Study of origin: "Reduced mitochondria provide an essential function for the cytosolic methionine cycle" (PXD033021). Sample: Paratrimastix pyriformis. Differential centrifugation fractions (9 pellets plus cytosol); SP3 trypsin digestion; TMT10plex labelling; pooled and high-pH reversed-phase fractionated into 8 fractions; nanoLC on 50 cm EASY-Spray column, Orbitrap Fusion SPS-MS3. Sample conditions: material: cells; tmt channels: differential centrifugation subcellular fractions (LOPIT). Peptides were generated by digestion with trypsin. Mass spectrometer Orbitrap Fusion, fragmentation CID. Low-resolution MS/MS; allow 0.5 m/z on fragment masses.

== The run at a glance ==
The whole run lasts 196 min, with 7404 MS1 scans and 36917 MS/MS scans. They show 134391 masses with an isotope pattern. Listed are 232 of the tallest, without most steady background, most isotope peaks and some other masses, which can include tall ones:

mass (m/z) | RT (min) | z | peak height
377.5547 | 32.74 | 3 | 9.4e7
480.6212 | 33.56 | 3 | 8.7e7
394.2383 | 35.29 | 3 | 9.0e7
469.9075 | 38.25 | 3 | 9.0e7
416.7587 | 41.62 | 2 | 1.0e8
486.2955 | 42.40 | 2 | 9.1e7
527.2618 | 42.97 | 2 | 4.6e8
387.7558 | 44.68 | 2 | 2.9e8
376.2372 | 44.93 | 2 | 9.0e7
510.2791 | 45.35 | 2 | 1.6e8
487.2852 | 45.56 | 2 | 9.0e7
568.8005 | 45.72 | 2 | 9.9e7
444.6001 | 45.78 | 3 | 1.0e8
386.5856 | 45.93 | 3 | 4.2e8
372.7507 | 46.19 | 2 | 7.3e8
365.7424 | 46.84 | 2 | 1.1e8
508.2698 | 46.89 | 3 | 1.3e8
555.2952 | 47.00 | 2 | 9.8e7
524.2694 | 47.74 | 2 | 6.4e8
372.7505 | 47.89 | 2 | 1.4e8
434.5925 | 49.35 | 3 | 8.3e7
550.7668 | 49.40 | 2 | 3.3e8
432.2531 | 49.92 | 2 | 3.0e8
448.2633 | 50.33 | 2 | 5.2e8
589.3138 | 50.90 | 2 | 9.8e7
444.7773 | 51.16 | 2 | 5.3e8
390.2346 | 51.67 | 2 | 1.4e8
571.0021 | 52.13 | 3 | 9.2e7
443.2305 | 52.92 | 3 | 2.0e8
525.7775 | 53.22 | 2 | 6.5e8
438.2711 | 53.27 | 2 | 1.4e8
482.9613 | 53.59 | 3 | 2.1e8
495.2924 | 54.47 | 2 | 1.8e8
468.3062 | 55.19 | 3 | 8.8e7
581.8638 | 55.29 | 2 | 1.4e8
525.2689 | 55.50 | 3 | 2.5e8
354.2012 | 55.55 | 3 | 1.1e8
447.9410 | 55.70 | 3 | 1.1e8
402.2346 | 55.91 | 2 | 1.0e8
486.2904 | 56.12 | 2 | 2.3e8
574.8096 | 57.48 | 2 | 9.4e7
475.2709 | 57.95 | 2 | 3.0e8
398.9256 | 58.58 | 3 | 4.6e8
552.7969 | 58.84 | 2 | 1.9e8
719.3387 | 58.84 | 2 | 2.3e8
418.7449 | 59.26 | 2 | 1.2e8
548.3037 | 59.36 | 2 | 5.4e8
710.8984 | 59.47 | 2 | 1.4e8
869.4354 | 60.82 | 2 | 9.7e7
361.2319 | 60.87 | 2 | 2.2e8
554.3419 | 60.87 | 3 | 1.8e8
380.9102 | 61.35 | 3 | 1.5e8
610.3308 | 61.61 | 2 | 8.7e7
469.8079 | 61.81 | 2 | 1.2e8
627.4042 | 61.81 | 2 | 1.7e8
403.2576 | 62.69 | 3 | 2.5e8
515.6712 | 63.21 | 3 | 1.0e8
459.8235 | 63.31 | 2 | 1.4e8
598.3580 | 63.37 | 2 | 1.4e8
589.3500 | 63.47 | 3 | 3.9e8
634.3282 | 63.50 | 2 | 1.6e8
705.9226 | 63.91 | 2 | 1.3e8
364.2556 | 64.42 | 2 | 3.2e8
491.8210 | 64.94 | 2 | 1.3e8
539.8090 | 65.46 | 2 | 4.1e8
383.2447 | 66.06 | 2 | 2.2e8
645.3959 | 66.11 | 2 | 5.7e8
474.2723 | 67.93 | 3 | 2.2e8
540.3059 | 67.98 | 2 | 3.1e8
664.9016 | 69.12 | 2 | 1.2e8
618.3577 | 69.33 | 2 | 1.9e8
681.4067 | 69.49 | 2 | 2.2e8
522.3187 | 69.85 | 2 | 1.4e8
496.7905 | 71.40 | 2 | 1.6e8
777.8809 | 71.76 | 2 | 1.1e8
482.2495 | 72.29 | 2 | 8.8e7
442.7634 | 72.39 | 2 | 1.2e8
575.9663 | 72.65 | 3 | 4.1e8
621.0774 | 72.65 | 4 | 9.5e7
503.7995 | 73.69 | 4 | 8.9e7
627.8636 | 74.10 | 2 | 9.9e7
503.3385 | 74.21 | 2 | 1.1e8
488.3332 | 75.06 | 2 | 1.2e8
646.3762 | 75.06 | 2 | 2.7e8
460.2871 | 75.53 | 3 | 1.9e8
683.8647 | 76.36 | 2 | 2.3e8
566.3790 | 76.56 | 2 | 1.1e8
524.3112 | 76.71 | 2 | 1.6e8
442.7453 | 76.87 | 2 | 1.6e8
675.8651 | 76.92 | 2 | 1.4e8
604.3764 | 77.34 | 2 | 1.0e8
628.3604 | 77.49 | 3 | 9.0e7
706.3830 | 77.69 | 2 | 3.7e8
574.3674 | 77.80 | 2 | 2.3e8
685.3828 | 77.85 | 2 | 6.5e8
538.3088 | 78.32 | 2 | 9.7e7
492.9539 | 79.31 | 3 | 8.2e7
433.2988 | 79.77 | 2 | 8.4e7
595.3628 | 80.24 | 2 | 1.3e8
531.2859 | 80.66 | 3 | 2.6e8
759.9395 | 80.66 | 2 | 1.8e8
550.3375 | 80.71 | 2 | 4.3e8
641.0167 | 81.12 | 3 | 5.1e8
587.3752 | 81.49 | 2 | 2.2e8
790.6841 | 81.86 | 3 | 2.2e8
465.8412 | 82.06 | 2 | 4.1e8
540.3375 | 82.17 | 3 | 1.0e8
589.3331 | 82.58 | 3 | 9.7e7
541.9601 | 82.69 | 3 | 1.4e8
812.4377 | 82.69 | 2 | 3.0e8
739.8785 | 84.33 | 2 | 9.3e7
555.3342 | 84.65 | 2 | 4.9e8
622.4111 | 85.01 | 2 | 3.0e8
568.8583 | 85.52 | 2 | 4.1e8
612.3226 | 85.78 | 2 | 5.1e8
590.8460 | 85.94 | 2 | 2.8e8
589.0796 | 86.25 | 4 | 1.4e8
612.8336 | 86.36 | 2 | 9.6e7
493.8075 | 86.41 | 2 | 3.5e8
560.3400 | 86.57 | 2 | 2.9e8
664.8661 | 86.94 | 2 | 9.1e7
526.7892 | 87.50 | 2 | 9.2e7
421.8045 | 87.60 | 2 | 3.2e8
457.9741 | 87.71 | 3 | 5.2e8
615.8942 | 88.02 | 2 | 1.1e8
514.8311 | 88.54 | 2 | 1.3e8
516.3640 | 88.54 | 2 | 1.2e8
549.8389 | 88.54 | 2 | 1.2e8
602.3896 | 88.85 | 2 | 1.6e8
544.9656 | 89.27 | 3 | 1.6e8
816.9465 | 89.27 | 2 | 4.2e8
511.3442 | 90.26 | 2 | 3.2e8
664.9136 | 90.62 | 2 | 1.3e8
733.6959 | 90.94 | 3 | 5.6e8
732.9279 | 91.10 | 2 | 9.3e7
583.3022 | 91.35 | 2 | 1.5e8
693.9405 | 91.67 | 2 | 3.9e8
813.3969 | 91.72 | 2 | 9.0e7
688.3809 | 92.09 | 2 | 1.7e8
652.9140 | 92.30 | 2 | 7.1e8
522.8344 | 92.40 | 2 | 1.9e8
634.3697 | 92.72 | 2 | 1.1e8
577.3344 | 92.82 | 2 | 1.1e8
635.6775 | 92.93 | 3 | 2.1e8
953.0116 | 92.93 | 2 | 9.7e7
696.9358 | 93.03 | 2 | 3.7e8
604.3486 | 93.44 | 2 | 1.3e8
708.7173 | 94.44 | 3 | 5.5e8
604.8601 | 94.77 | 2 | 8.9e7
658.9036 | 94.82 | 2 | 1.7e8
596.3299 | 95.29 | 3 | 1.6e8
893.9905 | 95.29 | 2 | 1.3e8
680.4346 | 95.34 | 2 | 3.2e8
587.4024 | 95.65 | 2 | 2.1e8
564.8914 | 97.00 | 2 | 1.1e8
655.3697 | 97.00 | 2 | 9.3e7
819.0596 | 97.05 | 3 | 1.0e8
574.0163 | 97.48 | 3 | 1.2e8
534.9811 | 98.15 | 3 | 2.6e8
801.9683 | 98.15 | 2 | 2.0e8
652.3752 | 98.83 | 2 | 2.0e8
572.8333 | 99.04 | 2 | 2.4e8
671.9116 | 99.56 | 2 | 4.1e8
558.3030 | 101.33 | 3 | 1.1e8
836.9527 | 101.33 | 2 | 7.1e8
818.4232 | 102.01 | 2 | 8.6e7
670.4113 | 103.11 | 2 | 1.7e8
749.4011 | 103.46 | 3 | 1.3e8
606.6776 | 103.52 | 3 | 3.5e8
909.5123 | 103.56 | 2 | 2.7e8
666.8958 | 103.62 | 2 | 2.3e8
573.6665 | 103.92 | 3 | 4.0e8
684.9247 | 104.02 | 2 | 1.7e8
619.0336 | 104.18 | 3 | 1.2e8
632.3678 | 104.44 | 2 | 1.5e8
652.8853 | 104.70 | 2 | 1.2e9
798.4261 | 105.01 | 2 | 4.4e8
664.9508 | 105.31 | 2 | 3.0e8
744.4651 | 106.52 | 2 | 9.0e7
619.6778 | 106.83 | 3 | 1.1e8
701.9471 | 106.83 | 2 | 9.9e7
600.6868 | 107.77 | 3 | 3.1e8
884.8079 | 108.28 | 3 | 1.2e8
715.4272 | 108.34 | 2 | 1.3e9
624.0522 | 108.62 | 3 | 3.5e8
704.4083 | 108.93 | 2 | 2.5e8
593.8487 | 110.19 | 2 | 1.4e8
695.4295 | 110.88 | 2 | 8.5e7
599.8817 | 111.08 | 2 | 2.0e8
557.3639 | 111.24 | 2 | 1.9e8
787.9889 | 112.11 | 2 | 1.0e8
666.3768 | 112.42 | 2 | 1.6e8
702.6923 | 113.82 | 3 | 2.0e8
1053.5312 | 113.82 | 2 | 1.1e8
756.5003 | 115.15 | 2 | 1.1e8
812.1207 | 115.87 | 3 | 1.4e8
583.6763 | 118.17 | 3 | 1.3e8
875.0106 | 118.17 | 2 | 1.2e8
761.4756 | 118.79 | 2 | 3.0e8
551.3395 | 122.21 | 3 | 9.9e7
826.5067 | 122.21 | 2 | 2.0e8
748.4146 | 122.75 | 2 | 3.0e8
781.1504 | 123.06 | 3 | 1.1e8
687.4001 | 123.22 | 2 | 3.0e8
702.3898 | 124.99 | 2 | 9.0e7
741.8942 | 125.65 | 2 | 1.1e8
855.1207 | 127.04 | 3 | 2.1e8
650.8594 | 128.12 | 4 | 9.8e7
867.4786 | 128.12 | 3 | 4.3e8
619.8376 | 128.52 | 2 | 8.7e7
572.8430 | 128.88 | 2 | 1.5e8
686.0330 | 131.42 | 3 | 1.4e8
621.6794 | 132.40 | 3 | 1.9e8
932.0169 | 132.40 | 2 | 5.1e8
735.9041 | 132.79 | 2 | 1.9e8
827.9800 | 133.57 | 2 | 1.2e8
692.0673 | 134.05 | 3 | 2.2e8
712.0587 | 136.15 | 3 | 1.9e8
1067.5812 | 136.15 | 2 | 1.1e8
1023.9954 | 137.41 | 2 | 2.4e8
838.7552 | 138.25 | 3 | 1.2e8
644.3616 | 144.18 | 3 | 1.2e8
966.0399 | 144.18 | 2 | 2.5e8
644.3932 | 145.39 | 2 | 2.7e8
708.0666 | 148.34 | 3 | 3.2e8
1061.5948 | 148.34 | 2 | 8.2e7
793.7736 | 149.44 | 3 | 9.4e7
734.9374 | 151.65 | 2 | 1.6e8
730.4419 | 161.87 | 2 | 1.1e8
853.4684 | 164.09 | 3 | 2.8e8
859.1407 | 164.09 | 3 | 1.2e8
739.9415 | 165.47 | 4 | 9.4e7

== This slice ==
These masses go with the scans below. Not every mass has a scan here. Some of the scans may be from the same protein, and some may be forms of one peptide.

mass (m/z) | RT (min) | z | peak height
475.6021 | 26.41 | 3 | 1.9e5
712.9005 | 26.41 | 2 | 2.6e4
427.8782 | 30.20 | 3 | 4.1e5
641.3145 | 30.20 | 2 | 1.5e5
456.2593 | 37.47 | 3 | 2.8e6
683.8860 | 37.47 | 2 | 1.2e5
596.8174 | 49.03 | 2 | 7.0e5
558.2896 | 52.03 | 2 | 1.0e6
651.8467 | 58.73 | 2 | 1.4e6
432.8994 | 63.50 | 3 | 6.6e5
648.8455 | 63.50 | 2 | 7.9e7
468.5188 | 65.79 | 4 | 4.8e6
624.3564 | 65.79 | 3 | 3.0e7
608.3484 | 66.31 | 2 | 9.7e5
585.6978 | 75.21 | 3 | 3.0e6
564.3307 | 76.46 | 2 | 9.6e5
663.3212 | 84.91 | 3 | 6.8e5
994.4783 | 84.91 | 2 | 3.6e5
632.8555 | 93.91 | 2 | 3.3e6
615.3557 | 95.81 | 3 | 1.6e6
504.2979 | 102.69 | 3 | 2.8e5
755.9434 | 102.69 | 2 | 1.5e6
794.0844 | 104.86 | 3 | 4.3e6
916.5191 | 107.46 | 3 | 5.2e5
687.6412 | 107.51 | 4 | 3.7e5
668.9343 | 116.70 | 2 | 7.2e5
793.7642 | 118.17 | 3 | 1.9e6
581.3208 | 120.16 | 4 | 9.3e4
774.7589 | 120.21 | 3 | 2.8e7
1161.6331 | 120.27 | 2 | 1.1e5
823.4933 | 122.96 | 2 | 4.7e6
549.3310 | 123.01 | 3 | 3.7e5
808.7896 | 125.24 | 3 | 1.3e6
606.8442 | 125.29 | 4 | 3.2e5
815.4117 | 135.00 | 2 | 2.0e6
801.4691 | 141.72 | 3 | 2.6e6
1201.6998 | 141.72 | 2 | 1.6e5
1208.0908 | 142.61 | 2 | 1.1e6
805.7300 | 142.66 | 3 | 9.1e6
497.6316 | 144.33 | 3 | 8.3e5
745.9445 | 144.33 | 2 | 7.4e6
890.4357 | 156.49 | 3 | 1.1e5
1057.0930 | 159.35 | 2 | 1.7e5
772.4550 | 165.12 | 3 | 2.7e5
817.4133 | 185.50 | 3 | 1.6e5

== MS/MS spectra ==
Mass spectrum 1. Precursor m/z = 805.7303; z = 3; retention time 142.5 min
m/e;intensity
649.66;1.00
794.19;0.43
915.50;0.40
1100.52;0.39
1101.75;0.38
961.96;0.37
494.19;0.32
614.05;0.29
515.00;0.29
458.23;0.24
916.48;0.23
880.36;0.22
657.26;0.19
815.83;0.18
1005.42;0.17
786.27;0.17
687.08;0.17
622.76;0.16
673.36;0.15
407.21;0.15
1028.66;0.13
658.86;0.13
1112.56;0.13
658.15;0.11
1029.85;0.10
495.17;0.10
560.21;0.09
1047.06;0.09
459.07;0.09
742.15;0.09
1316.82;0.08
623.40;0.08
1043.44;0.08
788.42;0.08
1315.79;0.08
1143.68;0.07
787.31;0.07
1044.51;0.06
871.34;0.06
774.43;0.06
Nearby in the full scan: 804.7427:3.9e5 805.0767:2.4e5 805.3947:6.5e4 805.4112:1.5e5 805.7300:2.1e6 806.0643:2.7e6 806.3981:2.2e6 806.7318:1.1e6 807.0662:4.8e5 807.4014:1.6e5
Interpretation: [TMT6plex]-AC[Carbamidomethyl]VLEILDTAGQEEYSTMR, 0.99
Identified fragments: b10-18^2 649.66; b6 or y7 915.50; y9 1100.52; b15^2 961.96; y4 494.19; b9-18^2 614.05; b7^2 515.00; y7^2 or b6^2 458.23; b14^2 880.36; y5 657.26; b13^2 815.83; b16^2 1005.42; y6 786.27; b11^2 687.08; b9^2 622.76; b4 673.36; y3 407.21; b7 1028.66; b10^2 658.86; b7 13C 1029.85; y4 13C 495.17; b3 560.21; y8 1043.44; b10 1315.79; b8 1143.68; y6 13C 787.31; a5 774.43

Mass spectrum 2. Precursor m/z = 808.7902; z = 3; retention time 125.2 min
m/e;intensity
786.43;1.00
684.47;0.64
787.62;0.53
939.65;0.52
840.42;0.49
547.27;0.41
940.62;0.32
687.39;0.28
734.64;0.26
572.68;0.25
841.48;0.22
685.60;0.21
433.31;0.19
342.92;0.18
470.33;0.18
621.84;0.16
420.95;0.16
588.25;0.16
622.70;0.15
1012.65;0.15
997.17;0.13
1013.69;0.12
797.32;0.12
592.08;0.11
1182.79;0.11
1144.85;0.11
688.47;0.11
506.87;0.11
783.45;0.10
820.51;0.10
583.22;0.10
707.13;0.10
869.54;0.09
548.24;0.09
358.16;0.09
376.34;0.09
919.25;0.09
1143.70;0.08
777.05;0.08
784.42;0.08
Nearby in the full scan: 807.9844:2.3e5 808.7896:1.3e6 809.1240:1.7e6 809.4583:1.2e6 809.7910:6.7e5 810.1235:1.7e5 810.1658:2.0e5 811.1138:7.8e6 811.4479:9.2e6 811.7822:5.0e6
Interpretation: [TMT6plex]-NMIVVPEMVGSVVGVHNGK[TMT6plex], 0.99
Identified fragments: b5 786.43; y4 684.47; b5 13C 787.62; y7 or b16^2 939.65; y6 840.42; y3 547.27; b4 687.39; b12-18^2 734.64; y6 13C 841.48; y4 13C 685.60; y2 433.31; y4^2 342.92; y7^2 470.33; b9^2 621.84; y6^2 420.95; b3 588.25; b7 1012.65; b7 13C 1013.69; y10^2 592.08; y10 1182.79; b4 13C 688.47; y5 783.45; y12^2 707.13; y15^2 869.54; y3 13C 548.24; y1 376.34; y16^2 919.25; b8 1143.70

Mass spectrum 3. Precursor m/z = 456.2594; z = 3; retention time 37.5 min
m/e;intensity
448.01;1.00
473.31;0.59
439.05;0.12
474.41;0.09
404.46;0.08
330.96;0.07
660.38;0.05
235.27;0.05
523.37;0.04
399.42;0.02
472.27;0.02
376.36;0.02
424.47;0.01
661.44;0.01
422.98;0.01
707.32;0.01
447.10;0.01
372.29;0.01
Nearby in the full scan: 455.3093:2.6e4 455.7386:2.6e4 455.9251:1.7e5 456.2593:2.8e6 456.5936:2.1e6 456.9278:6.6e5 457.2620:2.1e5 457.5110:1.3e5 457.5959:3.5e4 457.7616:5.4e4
Interpretation: [TMT6plex]-QDPHHFK[TMT6plex], 0.99
Identified fragments: y5^2 448.01; b2 473.31; y5-18^2 or y5-17^2 439.05; b2 13C 474.41; y3^2 330.96; y3 660.38; y2 523.37; y3 13C 661.44

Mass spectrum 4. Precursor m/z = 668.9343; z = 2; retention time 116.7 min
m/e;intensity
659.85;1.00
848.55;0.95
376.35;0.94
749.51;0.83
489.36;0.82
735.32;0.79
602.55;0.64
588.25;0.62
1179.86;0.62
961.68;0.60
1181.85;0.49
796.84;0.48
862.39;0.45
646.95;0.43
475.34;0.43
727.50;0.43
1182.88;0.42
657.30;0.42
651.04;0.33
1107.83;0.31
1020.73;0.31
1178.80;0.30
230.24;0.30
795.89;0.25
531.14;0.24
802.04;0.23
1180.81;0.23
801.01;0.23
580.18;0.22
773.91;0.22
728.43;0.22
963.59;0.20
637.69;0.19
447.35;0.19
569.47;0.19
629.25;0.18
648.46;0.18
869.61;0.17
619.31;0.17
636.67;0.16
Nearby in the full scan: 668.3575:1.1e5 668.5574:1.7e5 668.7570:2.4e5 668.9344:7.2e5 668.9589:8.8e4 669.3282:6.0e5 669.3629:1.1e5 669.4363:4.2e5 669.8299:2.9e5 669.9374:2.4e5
Interpretation: [TMT6plex]-SGTLFILK[TMT6plex], 0.99
Identified fragments: prec-18^2 659.85; b6 848.55; y1 376.35; y4 749.51; y2 489.36; b5 735.32; y3 602.55; b4 588.25; b7 961.68; b3 475.34; y7 1020.73; y6 963.59; a3 447.35

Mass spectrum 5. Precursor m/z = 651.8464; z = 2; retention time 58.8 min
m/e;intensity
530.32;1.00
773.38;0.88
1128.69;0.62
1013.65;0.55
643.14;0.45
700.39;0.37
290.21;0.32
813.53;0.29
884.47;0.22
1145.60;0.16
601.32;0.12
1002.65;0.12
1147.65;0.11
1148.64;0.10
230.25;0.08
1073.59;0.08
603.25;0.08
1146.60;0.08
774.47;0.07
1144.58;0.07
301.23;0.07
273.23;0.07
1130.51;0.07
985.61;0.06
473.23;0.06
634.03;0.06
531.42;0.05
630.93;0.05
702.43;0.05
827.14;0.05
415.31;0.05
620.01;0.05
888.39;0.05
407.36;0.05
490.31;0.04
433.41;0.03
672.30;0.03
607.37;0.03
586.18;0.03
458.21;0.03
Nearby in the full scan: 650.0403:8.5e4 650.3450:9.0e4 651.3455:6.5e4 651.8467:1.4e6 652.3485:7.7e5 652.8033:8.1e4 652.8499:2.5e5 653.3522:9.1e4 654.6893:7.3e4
Interpretation: [TMT6plex]-ANDAVLAEDR, 0.99
Identified fragments: b3 530.32; y7 773.38; b9 1128.69; b8 1013.65; prec-18^2 643.14; b5 700.39; y2 290.21; b6 813.53; b7 884.47; b4 601.32; y9 1002.65; y5 603.25; y7 13C 774.47; b1 301.23; y4-17 473.23; b3 13C 531.42; y6 702.43; b2 415.31; y8 888.39; y4 490.31

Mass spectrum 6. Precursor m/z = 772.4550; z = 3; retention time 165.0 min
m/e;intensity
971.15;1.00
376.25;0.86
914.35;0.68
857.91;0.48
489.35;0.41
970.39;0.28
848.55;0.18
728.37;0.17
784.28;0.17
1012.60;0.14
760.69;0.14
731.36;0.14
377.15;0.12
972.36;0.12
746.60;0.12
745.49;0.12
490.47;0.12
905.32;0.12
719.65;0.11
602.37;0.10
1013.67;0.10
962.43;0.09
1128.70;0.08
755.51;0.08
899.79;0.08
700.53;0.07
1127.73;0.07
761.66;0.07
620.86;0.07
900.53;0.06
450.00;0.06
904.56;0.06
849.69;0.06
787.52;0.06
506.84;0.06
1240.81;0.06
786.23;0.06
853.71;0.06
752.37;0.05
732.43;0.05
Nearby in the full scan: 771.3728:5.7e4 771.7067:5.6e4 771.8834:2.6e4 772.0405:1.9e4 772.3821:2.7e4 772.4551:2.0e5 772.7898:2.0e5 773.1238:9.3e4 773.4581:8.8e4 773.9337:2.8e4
Interpretation: [TMT6plex]-GVELSALLDLNTEELIK[TMT6plex], 0.99
Identified fragments: y1 376.25; b15^2 914.35; b14^2 857.91; y2 489.35; b16^2 970.39; b14-18^2 848.55; b12^2 728.37; b8 1012.60; y4 731.36; y1 13C 377.15; y2 13C 490.47; b12-18^2 719.65; y3 602.37; b8 13C 1013.67; b9 1127.73; b10^2 620.86; b8^2 506.84; b10 1240.81; y4 13C 732.43

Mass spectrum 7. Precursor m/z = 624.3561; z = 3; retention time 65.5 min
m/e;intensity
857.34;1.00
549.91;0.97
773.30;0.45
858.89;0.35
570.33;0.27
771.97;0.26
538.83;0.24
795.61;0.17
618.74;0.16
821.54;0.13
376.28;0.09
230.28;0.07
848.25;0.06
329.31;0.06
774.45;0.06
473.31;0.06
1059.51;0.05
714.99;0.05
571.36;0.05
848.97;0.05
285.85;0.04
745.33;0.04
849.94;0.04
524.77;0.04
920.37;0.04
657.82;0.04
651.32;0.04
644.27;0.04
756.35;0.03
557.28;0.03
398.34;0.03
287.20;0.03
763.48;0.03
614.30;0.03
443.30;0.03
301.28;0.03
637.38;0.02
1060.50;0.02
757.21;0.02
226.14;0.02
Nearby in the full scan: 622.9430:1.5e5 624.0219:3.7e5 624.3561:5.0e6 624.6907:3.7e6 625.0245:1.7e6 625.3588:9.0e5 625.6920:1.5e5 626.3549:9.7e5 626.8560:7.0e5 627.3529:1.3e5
Interpretation: [TMT6plex]-VNNSEFRPQPPK[TMT6plex], 0.99
Identified fragments: y7^2 549.91; b5 773.30; y3 570.33; y11^2 771.97; b7^2 538.83; y5 795.61; prec-18^3 618.74; y1 376.28; b1 329.31; b5 13C 774.45; y2 473.31; b7-17 1059.51; y10^2 714.99; y3 13C 571.36; y3^2 285.85; b6 920.37; y9^2 657.82; b9^2 651.32; b4 644.27; b5-17 756.35; b3 557.28; y5^2 398.34; y8^2 614.30; b2 443.30; a1 301.28; b7-17 13C 1060.50

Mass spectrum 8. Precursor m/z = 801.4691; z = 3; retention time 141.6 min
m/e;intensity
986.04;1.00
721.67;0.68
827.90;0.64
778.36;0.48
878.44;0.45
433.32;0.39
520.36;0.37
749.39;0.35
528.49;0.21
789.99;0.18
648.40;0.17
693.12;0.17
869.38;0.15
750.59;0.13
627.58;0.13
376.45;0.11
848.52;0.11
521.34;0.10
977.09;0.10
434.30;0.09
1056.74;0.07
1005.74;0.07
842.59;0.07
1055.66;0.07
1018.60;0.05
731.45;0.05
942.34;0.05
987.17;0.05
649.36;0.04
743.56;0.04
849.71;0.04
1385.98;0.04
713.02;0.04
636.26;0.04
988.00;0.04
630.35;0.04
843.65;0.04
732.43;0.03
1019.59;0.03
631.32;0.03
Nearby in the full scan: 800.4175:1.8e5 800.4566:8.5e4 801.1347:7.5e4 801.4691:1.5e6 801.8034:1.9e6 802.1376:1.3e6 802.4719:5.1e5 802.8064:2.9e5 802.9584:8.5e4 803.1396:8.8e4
Interpretation: [TMT6plex]-GTIIEVNVSELGLVTQSGK[TMT6plex], 0.99
Identified fragments: b17^2 986.04; b12^2 721.67; b14^2 827.90; b13^2 778.36; b15^2 878.44; y2 433.32; y3 520.36; y5 749.39; b8^2 528.49; y4 648.40; b11^2 693.12; b15-18^2 or b15-17^2 869.38; y5 13C 750.59; b10-18^2 627.58; y1 376.45; y6 848.52; y3 13C 521.34; y2 13C 434.30; b6 842.59; b8 1055.66; y8 1018.60; y5-18 731.45; y4 13C 649.36; b5 743.56; y6 13C 849.71; b10^2 636.26; y4-18 630.35; b6 13C 843.65; y8 13C 1019.59

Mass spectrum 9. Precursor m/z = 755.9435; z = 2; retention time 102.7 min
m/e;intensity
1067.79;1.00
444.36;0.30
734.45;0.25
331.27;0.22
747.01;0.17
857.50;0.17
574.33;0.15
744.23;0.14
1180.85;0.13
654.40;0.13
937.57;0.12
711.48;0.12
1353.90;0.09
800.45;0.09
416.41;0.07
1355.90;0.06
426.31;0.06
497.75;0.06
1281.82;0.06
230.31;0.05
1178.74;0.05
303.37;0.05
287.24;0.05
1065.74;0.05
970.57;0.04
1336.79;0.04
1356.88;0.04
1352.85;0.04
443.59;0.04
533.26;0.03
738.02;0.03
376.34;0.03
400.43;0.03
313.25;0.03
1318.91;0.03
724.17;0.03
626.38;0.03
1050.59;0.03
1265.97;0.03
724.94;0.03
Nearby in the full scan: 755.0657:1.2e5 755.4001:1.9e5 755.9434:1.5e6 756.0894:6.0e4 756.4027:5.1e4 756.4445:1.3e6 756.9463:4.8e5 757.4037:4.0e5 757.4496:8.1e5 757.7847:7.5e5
Interpretation: [TMT6plex]-TLPLGPEGALSAR, 0.99
Identified fragments: y11 1067.79; b2 444.36; b1 331.27; prec-18^2 747.01; y9 857.50; y6 574.33; y12 1180.85; b4 654.40; b7 937.57; b5 711.48; y8 800.45; a2 416.41; b2-18 426.31; b10 1178.74; a1 303.37; b9 1065.74; y10 970.57; b12 1336.79; b12-18 1318.91; a4 626.38; y11-17 1050.59; b11 1265.97

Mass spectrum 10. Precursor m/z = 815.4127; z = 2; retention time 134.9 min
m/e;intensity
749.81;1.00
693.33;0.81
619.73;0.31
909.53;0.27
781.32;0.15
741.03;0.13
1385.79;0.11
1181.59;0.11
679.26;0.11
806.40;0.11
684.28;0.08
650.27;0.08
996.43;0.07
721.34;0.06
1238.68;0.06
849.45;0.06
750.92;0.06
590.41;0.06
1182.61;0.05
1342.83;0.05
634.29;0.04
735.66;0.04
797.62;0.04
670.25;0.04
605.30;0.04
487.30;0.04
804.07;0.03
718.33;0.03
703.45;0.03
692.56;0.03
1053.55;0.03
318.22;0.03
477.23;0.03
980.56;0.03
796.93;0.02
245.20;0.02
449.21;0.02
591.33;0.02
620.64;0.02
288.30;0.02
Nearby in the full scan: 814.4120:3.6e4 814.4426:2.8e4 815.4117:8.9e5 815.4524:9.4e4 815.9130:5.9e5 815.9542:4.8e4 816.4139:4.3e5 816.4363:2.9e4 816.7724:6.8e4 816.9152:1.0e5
Interpretation: [TMT6plex]-EQYMQSGQGFIL, 0.99
Identified fragments: b5 909.53; b4 781.32; b10 1385.79; b8 1181.59; prec-18^2 806.40; b3 650.27; b6 996.43; y7 721.34; b9 1238.68; y8 849.45; b8 13C 1182.61; y6 634.29; b2 487.30; y7-18 703.45; b7 1053.55; y9 980.56; y2 245.20; y4 449.21

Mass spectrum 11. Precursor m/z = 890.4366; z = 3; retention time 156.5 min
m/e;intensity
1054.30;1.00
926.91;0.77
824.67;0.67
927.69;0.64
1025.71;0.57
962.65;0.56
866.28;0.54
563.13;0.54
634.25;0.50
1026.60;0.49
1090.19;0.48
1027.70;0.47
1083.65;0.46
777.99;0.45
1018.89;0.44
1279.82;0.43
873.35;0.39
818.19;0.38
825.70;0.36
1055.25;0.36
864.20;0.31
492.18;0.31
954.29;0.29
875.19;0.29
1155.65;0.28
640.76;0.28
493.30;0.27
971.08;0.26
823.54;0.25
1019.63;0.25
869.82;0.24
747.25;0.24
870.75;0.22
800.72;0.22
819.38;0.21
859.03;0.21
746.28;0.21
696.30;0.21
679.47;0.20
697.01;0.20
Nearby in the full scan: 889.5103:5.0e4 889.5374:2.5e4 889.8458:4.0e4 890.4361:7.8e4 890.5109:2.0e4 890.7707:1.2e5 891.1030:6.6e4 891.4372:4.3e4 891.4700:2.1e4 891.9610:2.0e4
Interpretation: [TMT6plex]-QYEDFLGPVMQENAALAAMADR, 0.90
Identified fragments: b17^2 1054.30; b14^2 926.91; y5 563.13; y6 634.25; b16^2 1018.89; y8 818.19; y4 492.18; y7 747.25; y8 13C 819.38; y14^2 746.28; y13^2 696.30

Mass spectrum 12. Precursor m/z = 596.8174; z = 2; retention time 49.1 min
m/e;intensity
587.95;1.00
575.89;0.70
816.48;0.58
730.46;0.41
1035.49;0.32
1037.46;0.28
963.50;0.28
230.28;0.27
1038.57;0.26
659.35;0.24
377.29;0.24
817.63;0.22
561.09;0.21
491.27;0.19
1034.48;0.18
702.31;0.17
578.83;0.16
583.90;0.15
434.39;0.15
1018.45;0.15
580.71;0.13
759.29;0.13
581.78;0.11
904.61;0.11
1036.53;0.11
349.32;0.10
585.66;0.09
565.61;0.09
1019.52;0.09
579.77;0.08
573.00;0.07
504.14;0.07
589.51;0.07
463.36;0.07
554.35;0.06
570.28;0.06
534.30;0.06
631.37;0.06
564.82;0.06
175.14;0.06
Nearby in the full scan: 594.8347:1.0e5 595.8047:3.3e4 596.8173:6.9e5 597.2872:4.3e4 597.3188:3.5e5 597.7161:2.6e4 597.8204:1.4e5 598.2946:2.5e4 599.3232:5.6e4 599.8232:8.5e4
Interpretation: [TMT6plex]-FGGPAASSNR, 0.99
Identified fragments: prec-18^2 587.95; y9 816.48; b6 730.46; b5 659.35; b1 377.29; y9 13C 817.63; b3 491.27; y7 702.31; b2 434.39; b9 1018.45; y8 759.29; b8 904.61; a1 349.32; b9 13C 1019.52; b4-18 570.28; y5 534.30; a5 631.37; y1 175.14

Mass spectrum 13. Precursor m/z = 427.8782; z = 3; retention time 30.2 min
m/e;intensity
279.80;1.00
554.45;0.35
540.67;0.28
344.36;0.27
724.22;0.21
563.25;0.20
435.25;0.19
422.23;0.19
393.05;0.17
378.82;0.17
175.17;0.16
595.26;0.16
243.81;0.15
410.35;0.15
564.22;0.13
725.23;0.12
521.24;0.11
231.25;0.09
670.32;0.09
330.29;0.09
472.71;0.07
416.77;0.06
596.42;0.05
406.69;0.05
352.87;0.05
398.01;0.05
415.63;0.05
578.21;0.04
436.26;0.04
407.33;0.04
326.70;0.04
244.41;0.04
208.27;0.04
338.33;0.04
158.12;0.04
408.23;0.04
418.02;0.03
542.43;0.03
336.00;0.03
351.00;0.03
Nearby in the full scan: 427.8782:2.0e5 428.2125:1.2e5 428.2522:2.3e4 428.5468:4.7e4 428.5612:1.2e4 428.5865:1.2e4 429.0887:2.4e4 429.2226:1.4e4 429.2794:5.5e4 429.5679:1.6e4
Interpretation: [TMT6plex]-RGDEC[Carbamidomethyl]PYR, 0.99
Identified fragments: b3^2 279.80; b7^2 554.45; b4^2 344.36; y5 724.22; y3 435.25; prec-18^3 422.23; y1 175.17; y4 595.26; y5 13C 725.23; b6^2 472.71; y4 13C 596.42; y3 13C 436.26; y2 338.33; y1-17 158.12

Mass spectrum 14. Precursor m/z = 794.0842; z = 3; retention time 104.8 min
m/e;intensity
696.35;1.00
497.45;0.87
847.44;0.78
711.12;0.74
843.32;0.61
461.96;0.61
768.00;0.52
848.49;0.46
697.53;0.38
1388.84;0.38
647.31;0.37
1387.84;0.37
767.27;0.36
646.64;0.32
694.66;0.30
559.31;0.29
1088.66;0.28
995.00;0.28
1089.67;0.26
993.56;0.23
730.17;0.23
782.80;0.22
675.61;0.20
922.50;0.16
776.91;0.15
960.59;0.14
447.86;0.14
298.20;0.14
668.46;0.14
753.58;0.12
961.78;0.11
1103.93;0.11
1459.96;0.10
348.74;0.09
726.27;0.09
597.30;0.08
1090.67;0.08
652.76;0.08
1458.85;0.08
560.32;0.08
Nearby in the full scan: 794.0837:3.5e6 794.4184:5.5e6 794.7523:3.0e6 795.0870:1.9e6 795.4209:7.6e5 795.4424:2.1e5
Interpretation: [TMT6plex]-TVEHPEAPSDGALPAYLLDR, 0.99
Identified fragments: b4 696.35; b7^2 497.45; y7 847.44; b12^2 711.12; y16^2 843.32; b6^2 461.96; y7 13C 848.49; b4 13C 697.53; y13 13C 1388.84; b10^2 647.31; y13 1387.84; b13^2 767.27; y13^2 694.66; b3 559.31; y10 1088.66; b7 993.56; y14^2 730.17; b11^2 675.61; b6 922.50; y8 960.59; a4 668.46; b19^2 1103.93; b4^2 348.74; y14 1458.85; b3 13C 560.32

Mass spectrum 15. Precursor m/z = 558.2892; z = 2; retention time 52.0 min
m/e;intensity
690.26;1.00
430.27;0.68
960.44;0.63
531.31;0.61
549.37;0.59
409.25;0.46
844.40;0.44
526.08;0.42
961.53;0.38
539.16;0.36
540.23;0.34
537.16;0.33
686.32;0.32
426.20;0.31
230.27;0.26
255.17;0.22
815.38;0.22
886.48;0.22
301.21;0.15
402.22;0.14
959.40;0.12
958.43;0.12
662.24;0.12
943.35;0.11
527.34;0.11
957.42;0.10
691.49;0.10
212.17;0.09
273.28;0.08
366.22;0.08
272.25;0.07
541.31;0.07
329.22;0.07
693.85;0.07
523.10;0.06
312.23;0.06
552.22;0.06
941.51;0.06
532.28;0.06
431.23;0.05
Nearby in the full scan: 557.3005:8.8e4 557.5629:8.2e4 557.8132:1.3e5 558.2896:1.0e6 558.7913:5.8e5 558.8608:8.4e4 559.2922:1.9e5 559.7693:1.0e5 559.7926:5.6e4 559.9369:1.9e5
Interpretation: [TMT6plex]-AEEMPGPR, 0.99
Identified fragments: b4 690.26; b2 430.27; a3 531.31; prec-18^2 549.37; b6 844.40; y6 686.32; y4 426.20; y2-17 255.17; y7 815.38; b1 301.21; a2 402.22; a1 273.28; y2 272.25; y3 329.22; y3-17 312.23; b7 941.51; b2 13C 431.23

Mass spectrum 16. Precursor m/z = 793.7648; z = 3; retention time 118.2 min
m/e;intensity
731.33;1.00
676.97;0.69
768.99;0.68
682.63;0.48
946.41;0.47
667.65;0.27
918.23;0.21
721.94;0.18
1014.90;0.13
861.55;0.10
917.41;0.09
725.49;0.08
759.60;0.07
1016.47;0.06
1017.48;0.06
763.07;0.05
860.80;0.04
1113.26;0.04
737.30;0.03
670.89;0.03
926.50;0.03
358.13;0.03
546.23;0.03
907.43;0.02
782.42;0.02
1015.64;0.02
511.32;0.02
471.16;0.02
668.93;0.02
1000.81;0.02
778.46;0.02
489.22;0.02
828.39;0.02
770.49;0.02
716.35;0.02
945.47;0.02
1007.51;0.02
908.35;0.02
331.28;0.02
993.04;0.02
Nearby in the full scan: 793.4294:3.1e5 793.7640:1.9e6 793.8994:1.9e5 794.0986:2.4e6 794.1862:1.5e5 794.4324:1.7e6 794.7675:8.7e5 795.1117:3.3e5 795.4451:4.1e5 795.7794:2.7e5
Interpretation: [TMT6plex]-TFNSVEVK[TMT6plex]PEMIGHYLG, 0.99
Identified fragments: b9^2 or b15^3 731.33; b14^3 676.97; b16^3 768.99; b8^2 682.63; b13^2 946.41; b9-18^2 721.94; b14^2 1014.90; b12^2 917.41; y9 1016.47; b11^2 860.80; y5 546.23; b6 907.43; y4-18 471.16; y4 489.22; b6 13C 908.35

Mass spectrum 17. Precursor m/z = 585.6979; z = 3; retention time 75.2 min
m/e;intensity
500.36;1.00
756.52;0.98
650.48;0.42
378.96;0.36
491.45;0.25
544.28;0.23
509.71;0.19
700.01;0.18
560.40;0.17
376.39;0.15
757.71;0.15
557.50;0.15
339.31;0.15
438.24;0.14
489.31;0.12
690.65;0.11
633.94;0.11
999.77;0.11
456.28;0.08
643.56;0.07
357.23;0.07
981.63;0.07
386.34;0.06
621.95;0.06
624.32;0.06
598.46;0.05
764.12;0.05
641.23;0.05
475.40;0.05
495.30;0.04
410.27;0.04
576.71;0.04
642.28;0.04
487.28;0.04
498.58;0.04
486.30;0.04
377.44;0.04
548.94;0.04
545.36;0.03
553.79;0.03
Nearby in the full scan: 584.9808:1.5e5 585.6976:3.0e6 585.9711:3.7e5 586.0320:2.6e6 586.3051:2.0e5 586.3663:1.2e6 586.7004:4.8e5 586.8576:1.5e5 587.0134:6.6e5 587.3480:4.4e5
Interpretation: EVQVGEK[TMT6plex]PVAIK[TMT6plex], 0.99
Identified fragments: b7^2 500.36; y5 756.52; y8^2 650.48; y5^2 378.96; b7-18^2 491.45; y10^3 509.71; y9^2 700.01; y3 560.40; y1 376.39; y5 13C 757.71; y6^2 557.50; b4-18 438.24; y2 489.31; b11^2 690.65; b10^2 633.94; b4 456.28; b3 357.23; b7-18 981.63; y7^2 621.95; b6-18 624.32; b9^2 598.46; y10^2 764.12; b5-18 495.30; y1 13C 377.44

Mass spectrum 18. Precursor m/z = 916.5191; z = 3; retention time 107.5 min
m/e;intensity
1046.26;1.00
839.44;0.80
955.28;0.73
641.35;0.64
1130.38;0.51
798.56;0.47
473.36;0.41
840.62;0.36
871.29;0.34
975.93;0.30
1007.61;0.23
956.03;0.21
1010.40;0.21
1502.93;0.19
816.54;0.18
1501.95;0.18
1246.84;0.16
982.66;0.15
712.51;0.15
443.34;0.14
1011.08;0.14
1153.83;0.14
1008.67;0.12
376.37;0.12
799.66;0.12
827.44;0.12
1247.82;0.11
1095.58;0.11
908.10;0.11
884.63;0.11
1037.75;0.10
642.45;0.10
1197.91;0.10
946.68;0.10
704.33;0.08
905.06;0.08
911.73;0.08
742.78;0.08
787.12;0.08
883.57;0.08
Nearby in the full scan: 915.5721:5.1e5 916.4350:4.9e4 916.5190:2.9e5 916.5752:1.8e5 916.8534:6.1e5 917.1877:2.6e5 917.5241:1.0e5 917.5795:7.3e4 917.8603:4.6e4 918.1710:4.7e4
Interpretation: [TMT6plex]-AAAPALDPAPAAPAHTLALPSATVAPR, 0.90
Identified fragments: b7 839.44; y20^2 955.28; y8 798.56; b7 13C 840.62; y18^2 871.29; b19^2 975.93; b9 1007.61; y15 13C 1502.93; y26^3 816.54; y15 1501.95; b12 1246.84; y10 982.66; b3 443.34; b23^2 1153.83; b9 13C 1008.67; y8 13C 799.66; b16^2 827.44; b12 13C 1247.82; y11 or y23-18^2 1095.58; y9 911.73; y16^2 787.12; b17^2 883.57

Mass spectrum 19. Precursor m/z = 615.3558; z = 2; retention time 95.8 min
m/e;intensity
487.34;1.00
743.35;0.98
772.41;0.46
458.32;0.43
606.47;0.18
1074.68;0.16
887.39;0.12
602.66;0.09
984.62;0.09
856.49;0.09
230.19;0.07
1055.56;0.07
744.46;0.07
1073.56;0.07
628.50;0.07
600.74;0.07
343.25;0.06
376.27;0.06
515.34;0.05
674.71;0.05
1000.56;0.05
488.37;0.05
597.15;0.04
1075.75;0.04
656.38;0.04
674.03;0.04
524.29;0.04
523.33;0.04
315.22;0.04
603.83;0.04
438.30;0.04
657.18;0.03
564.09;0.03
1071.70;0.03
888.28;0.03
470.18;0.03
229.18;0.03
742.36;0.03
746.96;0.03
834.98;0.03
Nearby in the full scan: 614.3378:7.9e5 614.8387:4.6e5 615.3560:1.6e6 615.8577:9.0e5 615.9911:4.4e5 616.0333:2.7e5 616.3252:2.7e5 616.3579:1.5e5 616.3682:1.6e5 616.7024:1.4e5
Interpretation: [TMT6plex]-LDGIDLQAR, 0.99
Identified fragments: y4 487.34; b5 743.35; y7 772.41; b2 458.32; prec-18^2 606.47; y8 887.39; b7 984.62; b6 856.49; b8 1055.56; b5 13C 744.46; b4 628.50; b1 343.25; b3 515.34; y4 13C 488.37; a1 315.22; y8 13C 888.28; y2-17 229.18

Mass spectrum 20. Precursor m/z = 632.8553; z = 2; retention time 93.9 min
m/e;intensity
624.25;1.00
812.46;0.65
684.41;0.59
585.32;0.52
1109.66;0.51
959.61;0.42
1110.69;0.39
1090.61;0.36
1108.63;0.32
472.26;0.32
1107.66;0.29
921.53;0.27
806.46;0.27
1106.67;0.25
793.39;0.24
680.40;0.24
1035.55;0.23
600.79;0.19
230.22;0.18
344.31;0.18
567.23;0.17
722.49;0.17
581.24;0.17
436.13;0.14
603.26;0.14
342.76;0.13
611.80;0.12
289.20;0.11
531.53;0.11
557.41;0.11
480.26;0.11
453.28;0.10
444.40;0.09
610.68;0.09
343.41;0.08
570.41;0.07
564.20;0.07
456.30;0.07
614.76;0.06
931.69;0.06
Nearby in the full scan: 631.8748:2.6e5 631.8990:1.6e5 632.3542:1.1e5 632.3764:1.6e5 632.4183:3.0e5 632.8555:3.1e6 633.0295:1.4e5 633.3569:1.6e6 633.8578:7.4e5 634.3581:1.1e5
Interpretation: [TMT6plex]-NQLVQFMR, 0.99
Identified fragments: prec-18^2 624.25; b5 812.46; b4 684.41; b3 585.32; b6 959.61; b7 1090.61; b2 472.26; y7 921.53; y6 793.39; y5 680.40; b1 344.31; b3-18 567.23; y4 581.24; y3-17 436.13; y2-17 289.20; a3 557.41; y3 453.28; a2 444.40; y4-17 564.20; a6 931.69

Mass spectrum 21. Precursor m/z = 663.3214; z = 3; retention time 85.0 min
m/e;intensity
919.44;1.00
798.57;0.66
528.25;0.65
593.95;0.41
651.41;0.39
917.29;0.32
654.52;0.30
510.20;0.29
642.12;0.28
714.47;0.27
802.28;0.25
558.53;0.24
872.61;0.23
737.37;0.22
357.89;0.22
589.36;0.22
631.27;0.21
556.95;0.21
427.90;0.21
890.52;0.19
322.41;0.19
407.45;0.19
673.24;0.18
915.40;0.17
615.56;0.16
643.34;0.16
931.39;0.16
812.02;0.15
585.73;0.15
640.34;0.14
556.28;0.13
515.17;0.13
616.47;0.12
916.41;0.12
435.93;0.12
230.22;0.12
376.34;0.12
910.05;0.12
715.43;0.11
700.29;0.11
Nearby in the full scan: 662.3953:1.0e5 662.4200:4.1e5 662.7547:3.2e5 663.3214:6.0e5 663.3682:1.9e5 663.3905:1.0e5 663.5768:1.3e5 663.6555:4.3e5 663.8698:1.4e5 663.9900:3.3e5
Interpretation: [TMT6plex]-EILDTAGQEEYSTM[Oxidation]R, 0.99
Identified fragments: b9^2 593.95; y4 510.20; y6 802.28; b6 872.61; y5 673.24; y7 931.39; b4 700.29

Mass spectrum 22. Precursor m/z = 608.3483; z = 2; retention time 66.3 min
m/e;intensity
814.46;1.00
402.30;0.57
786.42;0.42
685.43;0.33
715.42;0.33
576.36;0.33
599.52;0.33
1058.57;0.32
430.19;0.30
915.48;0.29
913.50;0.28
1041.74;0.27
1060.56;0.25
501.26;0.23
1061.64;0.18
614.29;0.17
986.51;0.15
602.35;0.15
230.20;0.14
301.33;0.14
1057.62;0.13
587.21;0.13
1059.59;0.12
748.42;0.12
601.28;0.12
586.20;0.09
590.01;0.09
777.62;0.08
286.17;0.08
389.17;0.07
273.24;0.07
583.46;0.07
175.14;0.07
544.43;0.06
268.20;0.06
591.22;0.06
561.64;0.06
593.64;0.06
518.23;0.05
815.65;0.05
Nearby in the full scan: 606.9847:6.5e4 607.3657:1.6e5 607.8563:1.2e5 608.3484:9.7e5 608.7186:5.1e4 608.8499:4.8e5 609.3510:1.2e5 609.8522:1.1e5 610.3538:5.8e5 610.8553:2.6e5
Interpretation: [TMT6plex]-AEALAEVQR, 0.99
Identified fragments: b6 814.46; y3 or a2 402.30; y7 786.42; b5 685.43; y6 715.42; prec-18^2 599.52; b2 430.19; y8 915.48; b7 913.50; b3 501.26; b4 614.29; y5 602.35; b1 301.33; y2-17 286.17; a1 273.24; y1 175.14; b6 13C 815.65

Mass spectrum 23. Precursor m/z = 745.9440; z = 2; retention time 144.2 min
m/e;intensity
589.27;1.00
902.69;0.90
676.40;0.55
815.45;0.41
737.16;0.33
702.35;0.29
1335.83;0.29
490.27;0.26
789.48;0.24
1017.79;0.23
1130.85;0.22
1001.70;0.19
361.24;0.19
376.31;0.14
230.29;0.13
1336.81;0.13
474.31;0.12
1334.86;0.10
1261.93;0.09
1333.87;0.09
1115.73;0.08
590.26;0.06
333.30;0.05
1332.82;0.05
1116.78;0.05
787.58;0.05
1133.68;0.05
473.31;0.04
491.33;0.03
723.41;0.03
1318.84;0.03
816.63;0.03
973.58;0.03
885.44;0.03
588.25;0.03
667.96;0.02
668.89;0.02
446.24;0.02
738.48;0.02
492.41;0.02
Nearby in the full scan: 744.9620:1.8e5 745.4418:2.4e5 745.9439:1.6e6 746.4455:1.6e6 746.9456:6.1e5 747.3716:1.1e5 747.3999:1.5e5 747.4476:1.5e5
Interpretation: [TMT6plex]-MLDLLWNK[TMT6plex], 0.99
Identified fragments: b3 589.27; y5 902.69; y3 676.40; b5 815.45; prec-18^2 737.16; b4 702.35; y2 490.27; y4 789.48; y6 1017.79; y7 1130.85; b6 1001.70; b1 361.24; y1 376.31; b2 474.31; b7 1115.73; b3 13C 590.26; a1 333.30; b7 13C 1116.78; a5 787.58; y2-17 473.31; y2 13C 491.33; b5 13C 816.63; a6 973.58; y5-17 885.44; a2 446.24

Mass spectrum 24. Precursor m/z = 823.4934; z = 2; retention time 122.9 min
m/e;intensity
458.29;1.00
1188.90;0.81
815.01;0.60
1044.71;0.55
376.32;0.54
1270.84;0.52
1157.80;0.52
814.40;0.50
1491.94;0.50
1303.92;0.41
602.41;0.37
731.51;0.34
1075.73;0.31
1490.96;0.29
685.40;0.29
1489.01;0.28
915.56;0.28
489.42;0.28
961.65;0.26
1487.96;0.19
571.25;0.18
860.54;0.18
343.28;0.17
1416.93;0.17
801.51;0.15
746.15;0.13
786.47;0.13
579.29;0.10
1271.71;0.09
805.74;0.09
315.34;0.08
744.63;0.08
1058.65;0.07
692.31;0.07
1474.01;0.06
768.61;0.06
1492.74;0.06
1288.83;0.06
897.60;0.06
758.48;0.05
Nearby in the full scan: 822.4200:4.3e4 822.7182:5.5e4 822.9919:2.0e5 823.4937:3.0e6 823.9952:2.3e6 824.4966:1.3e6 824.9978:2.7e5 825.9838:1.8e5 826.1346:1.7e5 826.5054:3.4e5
Against scan 6, the neutral mass is about 669.37 Da lighter. Recurring here: scan 6's y1, y2, y3 and y4. Moved by the same mass: scan 6's b8 to 343.28 (b1 here), b9 to 458.29 (b2 here), b10 to 571.25 (b3 here).
Interpretation: [TMT6plex]-LDLNTEELIK[TMT6plex], 0.99
Identified fragments: b2 458.29; y8 1188.90; b7 1044.71; y1 376.32; b9 1270.84; b8 1157.80; prec-18^2 814.40; y9 1303.92; y3 602.41; y4 731.51; y7 1075.73; b4 685.40; b6 915.56; y2 489.42; y6 961.65; b3 571.25; y5 860.54; b1 343.28; b5 786.47; b9 13C 1271.71; a1 315.34; y7-17 1058.65; b5-18 768.61; b6-18 897.60; a5 758.48

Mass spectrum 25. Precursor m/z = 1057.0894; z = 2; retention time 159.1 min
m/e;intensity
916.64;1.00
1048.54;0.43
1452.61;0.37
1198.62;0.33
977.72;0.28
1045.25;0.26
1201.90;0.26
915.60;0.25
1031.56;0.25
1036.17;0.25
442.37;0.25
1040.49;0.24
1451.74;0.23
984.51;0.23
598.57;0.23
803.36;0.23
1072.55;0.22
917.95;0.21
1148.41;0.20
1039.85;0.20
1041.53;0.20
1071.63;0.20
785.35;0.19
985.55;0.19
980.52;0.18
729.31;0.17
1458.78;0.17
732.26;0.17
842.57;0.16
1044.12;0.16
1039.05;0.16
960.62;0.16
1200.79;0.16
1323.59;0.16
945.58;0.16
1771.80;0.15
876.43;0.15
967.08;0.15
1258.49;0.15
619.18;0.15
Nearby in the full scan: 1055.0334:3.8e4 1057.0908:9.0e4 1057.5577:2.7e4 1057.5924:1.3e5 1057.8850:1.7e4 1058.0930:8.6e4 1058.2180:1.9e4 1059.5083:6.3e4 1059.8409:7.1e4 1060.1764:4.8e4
Interpretation: [TMT6plex]-LAELESQEAAIQALLER, 0.90
Identified fragments: prec-18^2 1048.54; y9 984.51; b5 785.35; y6 729.31; y7 842.57; b9 1200.79

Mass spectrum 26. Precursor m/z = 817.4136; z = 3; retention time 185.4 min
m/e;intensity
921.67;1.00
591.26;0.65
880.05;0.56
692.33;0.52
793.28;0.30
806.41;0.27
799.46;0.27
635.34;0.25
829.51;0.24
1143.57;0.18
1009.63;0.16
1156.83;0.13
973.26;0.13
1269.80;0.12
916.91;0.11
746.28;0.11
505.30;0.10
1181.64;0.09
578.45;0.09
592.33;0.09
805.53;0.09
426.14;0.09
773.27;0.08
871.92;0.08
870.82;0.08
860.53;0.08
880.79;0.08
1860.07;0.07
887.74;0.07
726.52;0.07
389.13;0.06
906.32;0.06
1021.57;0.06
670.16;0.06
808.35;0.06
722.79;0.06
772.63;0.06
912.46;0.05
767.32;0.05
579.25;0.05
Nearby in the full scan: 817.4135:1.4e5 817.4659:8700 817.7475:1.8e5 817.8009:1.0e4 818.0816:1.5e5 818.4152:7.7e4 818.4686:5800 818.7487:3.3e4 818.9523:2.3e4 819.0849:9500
Interpretation: unidentified

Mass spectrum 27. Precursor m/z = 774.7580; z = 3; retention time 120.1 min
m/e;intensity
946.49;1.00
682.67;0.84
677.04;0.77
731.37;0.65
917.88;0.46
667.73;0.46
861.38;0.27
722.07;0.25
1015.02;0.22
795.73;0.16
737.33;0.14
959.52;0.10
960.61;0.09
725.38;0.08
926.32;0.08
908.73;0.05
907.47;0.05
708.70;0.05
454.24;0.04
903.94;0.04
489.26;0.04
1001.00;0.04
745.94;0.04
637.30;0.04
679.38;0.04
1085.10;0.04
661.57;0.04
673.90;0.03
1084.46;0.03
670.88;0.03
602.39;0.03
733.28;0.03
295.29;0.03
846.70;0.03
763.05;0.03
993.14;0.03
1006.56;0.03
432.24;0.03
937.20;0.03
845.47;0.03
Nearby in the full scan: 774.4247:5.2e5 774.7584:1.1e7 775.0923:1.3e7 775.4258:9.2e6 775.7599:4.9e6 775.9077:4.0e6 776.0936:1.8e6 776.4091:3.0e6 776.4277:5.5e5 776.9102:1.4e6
Relative to scan 16, the neutral mass is about 57.02 Da lighter. The peaks in common include that scan's b6, b8^2, b12^2, b13^2, b14^2 and b14^3. Shifted by that mass: that scan's y4 to 432.24 (y3 here), y5 to 489.26 (y4 here), y9 to 959.52 (y8 here).
Interpretation: [TMT6plex]-TFNSVEVK[TMT6plex]PEMIGHYL, 0.99
Identified fragments: b13^2 946.49; b8^2 682.67; b14^3 677.04; b9^2 or b15^3 731.37; b12^2 917.88; b11^2 861.38; b9-18^2 722.07; b14^2 1015.02; b10^2 795.73; y8 959.52; b15-18^3 or b15-17^3 725.38; b6 907.47; y10^2 708.70; y4 489.26; b4 679.38; y5 602.39; y6 733.28; y2 295.29; b7 1006.56; y3 432.24

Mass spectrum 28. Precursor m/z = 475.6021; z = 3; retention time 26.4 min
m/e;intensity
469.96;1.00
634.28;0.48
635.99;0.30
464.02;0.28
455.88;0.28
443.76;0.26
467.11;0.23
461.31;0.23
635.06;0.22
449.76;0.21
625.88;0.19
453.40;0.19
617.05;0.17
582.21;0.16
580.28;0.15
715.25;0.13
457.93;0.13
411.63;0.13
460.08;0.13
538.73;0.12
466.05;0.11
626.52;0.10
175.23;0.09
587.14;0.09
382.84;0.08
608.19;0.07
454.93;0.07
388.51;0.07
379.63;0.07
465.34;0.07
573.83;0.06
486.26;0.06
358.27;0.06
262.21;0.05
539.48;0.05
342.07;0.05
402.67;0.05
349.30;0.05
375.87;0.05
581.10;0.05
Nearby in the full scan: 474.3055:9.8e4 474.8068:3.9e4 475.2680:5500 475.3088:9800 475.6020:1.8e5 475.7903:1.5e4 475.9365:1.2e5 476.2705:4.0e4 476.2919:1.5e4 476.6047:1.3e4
Interpretation: [TMT6plex]-GRPGIGATHSSR, 0.99
Identified fragments: prec-18^3 469.96; b8-18^2 461.31; b11^2 625.88; b11-18^2 617.05; b10^2 582.21; b4-17 580.28; y7 715.25; b9^2 538.73; y1 or y3^2 175.23; y5 587.14; y4 486.26; y7^2 358.27; y2 262.21; b4-17 13C 581.10

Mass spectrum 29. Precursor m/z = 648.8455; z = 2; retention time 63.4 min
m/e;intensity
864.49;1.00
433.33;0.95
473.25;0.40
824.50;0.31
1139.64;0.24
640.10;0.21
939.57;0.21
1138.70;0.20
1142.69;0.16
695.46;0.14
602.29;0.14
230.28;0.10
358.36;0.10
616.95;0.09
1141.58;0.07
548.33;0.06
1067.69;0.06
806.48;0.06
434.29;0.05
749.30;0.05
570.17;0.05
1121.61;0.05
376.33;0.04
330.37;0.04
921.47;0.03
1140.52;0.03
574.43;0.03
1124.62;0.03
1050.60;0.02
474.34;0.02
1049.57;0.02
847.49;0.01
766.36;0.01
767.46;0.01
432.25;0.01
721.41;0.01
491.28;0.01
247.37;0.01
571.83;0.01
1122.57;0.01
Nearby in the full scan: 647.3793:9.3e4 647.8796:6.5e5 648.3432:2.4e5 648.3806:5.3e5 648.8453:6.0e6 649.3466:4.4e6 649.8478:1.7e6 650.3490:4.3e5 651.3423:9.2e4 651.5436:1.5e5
Interpretation: [TMT6plex]-QDEFDGK[TMT6plex], 0.99
Identified fragments: b5 864.49; y2 433.33; b2 473.25; y5 824.50; prec-18^2 640.10; y6 939.57; y4 695.46; b3 602.29; b1 or y1-18 358.36; y3 548.33; y5-18 806.48; y2 13C 434.29; b4 749.30; y1 376.33; a1 330.37; a3 574.43; b2 13C 474.34

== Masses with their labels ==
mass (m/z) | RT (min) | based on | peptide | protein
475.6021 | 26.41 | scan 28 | [TMT6plex]-GRPGIGATHSSR | 40S ribosomal protein S15-3 (A0ABQ8UHZ8)
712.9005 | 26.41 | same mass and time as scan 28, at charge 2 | [TMT6plex]-GRPGIGATHSSR | 40S ribosomal protein S15-3 (A0ABQ8UHZ8)
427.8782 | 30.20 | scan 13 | [TMT6plex]-RGDEC[Carbamidomethyl]PYR | Pre-mRNA-splicing factor RBM22 (A0ABQ8UN12)
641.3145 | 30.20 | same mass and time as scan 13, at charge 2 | [TMT6plex]-RGDEC[Carbamidomethyl]PYR | Pre-mRNA-splicing factor RBM22 (A0ABQ8UN12)
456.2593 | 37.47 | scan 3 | [TMT6plex]-QDPHHFK[TMT6plex] | COP9 signalosome complex subunit 5 (A0ABQ8U5U2)
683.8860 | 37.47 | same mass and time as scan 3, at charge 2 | [TMT6plex]-QDPHHFK[TMT6plex] | COP9 signalosome complex subunit 5 (A0ABQ8U5U2)
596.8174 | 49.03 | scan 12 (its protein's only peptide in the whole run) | [TMT6plex]-FGGPAASSNR | Uncharacterized protein (A0ABQ8U444) (rests on one peptide)
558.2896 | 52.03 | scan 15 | [TMT6plex]-AEEMPGPR | Pre-mRNA-splicing factor RBM22 (A0ABQ8UN12)
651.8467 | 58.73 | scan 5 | [TMT6plex]-ANDAVLAEDR | Ribosome biogenesis protein NSA2 (A0ABQ8UME6)
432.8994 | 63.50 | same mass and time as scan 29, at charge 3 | [TMT6plex]-QDEFDGK[TMT6plex] | Ras-related protein Rap-1 (A0ABQ8UHZ1)
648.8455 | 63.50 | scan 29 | [TMT6plex]-QDEFDGK[TMT6plex] | Ras-related protein Rap-1 (A0ABQ8UHZ1)
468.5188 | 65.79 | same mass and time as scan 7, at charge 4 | [TMT6plex]-VNNSEFRPQPPK[TMT6plex] | Ras-related protein Rap-1 (A0ABQ8UHZ1)
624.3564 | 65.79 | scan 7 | [TMT6plex]-VNNSEFRPQPPK[TMT6plex] | Ras-related protein Rap-1 (A0ABQ8UHZ1)
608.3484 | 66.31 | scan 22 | [TMT6plex]-AEALAEVQR | Ribosome biogenesis protein NSA2 (A0ABQ8UME6)
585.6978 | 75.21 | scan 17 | EVQVGEK[TMT6plex]PVAIK[TMT6plex] | 40S ribosomal protein S15-3 (A0ABQ8UHZ8)
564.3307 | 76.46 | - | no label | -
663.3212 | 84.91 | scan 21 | [TMT6plex]-EILDTAGQEEYSTM[Oxidation]R | Ras-related protein Rap-1 (A0ABQ8UHZ1)
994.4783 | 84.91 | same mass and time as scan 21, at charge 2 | [TMT6plex]-EILDTAGQEEYSTM[Oxidation]R | Ras-related protein Rap-1 (A0ABQ8UHZ1)
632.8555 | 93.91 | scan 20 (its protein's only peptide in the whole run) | [TMT6plex]-NQLVQFMR | Ribose 5-phosphate isomerase B (A0ABQ8UER4) (rests on one peptide)
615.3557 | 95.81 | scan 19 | [TMT6plex]-LDGIDLQAR | COP9 signalosome complex subunit 5 (A0ABQ8U5U2)
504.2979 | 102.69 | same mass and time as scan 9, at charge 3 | [TMT6plex]-TLPLGPEGALSAR | Ribosome biogenesis protein NSA2 (A0ABQ8UME6)
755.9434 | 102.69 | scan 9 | [TMT6plex]-TLPLGPEGALSAR | Ribosome biogenesis protein NSA2 (A0ABQ8UME6)
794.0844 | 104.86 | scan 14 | [TMT6plex]-TVEHPEAPSDGALPAYLLDR | Ribosome biogenesis protein NSA2 (A0ABQ8UME6)
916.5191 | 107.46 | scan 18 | [TMT6plex]-AAAPALDPAPAAPAHTLALPSATVAPR | Ribosome biogenesis protein NSA2 (A0ABQ8UME6)
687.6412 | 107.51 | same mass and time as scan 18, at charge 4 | [TMT6plex]-AAAPALDPAPAAPAHTLALPSATVAPR | Ribosome biogenesis protein NSA2 (A0ABQ8UME6)
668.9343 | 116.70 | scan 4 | [TMT6plex]-SGTLFILK[TMT6plex] | Ribosome biogenesis protein NSA2 (A0ABQ8UME6)
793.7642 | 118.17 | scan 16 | [TMT6plex]-TFNSVEVK[TMT6plex]PEMIGHYLG | 40S ribosomal protein S15-3 (A0ABQ8UHZ8)
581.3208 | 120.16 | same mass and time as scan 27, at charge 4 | [TMT6plex]-TFNSVEVK[TMT6plex]PEMIGHYL | 40S ribosomal protein S15-3 (A0ABQ8UHZ8)
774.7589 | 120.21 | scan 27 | [TMT6plex]-TFNSVEVK[TMT6plex]PEMIGHYL | 40S ribosomal protein S15-3 (A0ABQ8UHZ8)
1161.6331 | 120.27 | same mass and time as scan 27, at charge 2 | [TMT6plex]-TFNSVEVK[TMT6plex]PEMIGHYL | 40S ribosomal protein S15-3 (A0ABQ8UHZ8)
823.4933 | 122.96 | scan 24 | [TMT6plex]-LDLNTEELIK[TMT6plex] | 40S ribosomal protein S15-3 (A0ABQ8UHZ8)
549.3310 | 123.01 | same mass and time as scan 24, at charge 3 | [TMT6plex]-LDLNTEELIK[TMT6plex] | 40S ribosomal protein S15-3 (A0ABQ8UHZ8)
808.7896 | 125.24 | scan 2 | [TMT6plex]-NMIVVPEMVGSVVGVHNGK[TMT6plex] | 40S ribosomal protein S15-3 (A0ABQ8UHZ8)
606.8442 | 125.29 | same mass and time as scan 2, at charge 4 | [TMT6plex]-NMIVVPEMVGSVVGVHNGK[TMT6plex] | 40S ribosomal protein S15-3 (A0ABQ8UHZ8)
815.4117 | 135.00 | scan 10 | [TMT6plex]-EQYMQSGQGFIL | Ras-related protein Rap-1 (A0ABQ8UHZ1)
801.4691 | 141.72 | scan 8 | [TMT6plex]-GTIIEVNVSELGLVTQSGK[TMT6plex] | Ribosome biogenesis protein NSA2 (A0ABQ8UME6)
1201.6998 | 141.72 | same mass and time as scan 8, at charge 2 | [TMT6plex]-GTIIEVNVSELGLVTQSGK[TMT6plex] | Ribosome biogenesis protein NSA2 (A0ABQ8UME6)
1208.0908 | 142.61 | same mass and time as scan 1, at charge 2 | [TMT6plex]-AC[Carbamidomethyl]VLEILDTAGQEEYSTMR | Ras-related protein Rap-1 (A0ABQ8UHZ1)
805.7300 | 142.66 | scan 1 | [TMT6plex]-AC[Carbamidomethyl]VLEILDTAGQEEYSTMR | Ras-related protein Rap-1 (A0ABQ8UHZ1)
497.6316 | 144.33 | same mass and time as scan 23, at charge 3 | [TMT6plex]-MLDLLWNK[TMT6plex] | COP9 signalosome complex subunit 5 (A0ABQ8U5U2)
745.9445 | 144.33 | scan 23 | [TMT6plex]-MLDLLWNK[TMT6plex] | COP9 signalosome complex subunit 5 (A0ABQ8U5U2)
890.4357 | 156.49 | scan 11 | [TMT6plex]-QYEDFLGPVMQENAALAAMADR | Ribosome biogenesis protein NSA2 (A0ABQ8UME6)
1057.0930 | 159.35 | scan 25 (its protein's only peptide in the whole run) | [TMT6plex]-LAELESQEAAIQALLER | DUF4200 domain-containing protein (A0ABQ8UC75) (rests on one peptide)
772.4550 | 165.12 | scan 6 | [TMT6plex]-GVELSALLDLNTEELIK[TMT6plex] | 40S ribosomal protein S15-3 (A0ABQ8UHZ8)
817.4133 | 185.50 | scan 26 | no label | -

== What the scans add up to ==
- Scans 1, 7, 10, 21 and 29: 5 peptides of Ras-related protein Rap-1 (PAPYR_7758, A0ABQ8UHZ1). These scans cover residues 42-79 and 166-177 of its 184 residues.
- Scans 2, 6, 16, 17, 24, 27 and 28: 7 peptides of 40S ribosomal protein S15-3 (PAPYR_5395, A0ABQ8UHZ8). These scans cover residues 37-53, 84-95, 100-135 and 147-158 of its 163 residues.
- Scans 3, 19 and 23: 3 peptides of COP9 signalosome complex subunit 5 (PAPYR_10535, A0ABQ8U5U2). These scans cover residues 32-38, 220-227 and 256-264 of its 306 residues.
- Scans 4, 5, 8, 9, 11, 14, 18 and 22: 8 peptides of Ribosome biogenesis protein NSA2 (PAPYR_5619, A0ABQ8UME6). These scans cover residues 73-80, 753-765, 1158-1179, 1188-1196, 1389-1398, 1749-1768, 1892-1910 and 2289-2315 of its 2323 residues.
- Scans 13 and 15: 2 peptides of Pre-mRNA-splicing factor RBM22 (PAPYR_4879, A0ABQ8UN12). These scans cover residues 170-177 and 210-217 of its 474 residues.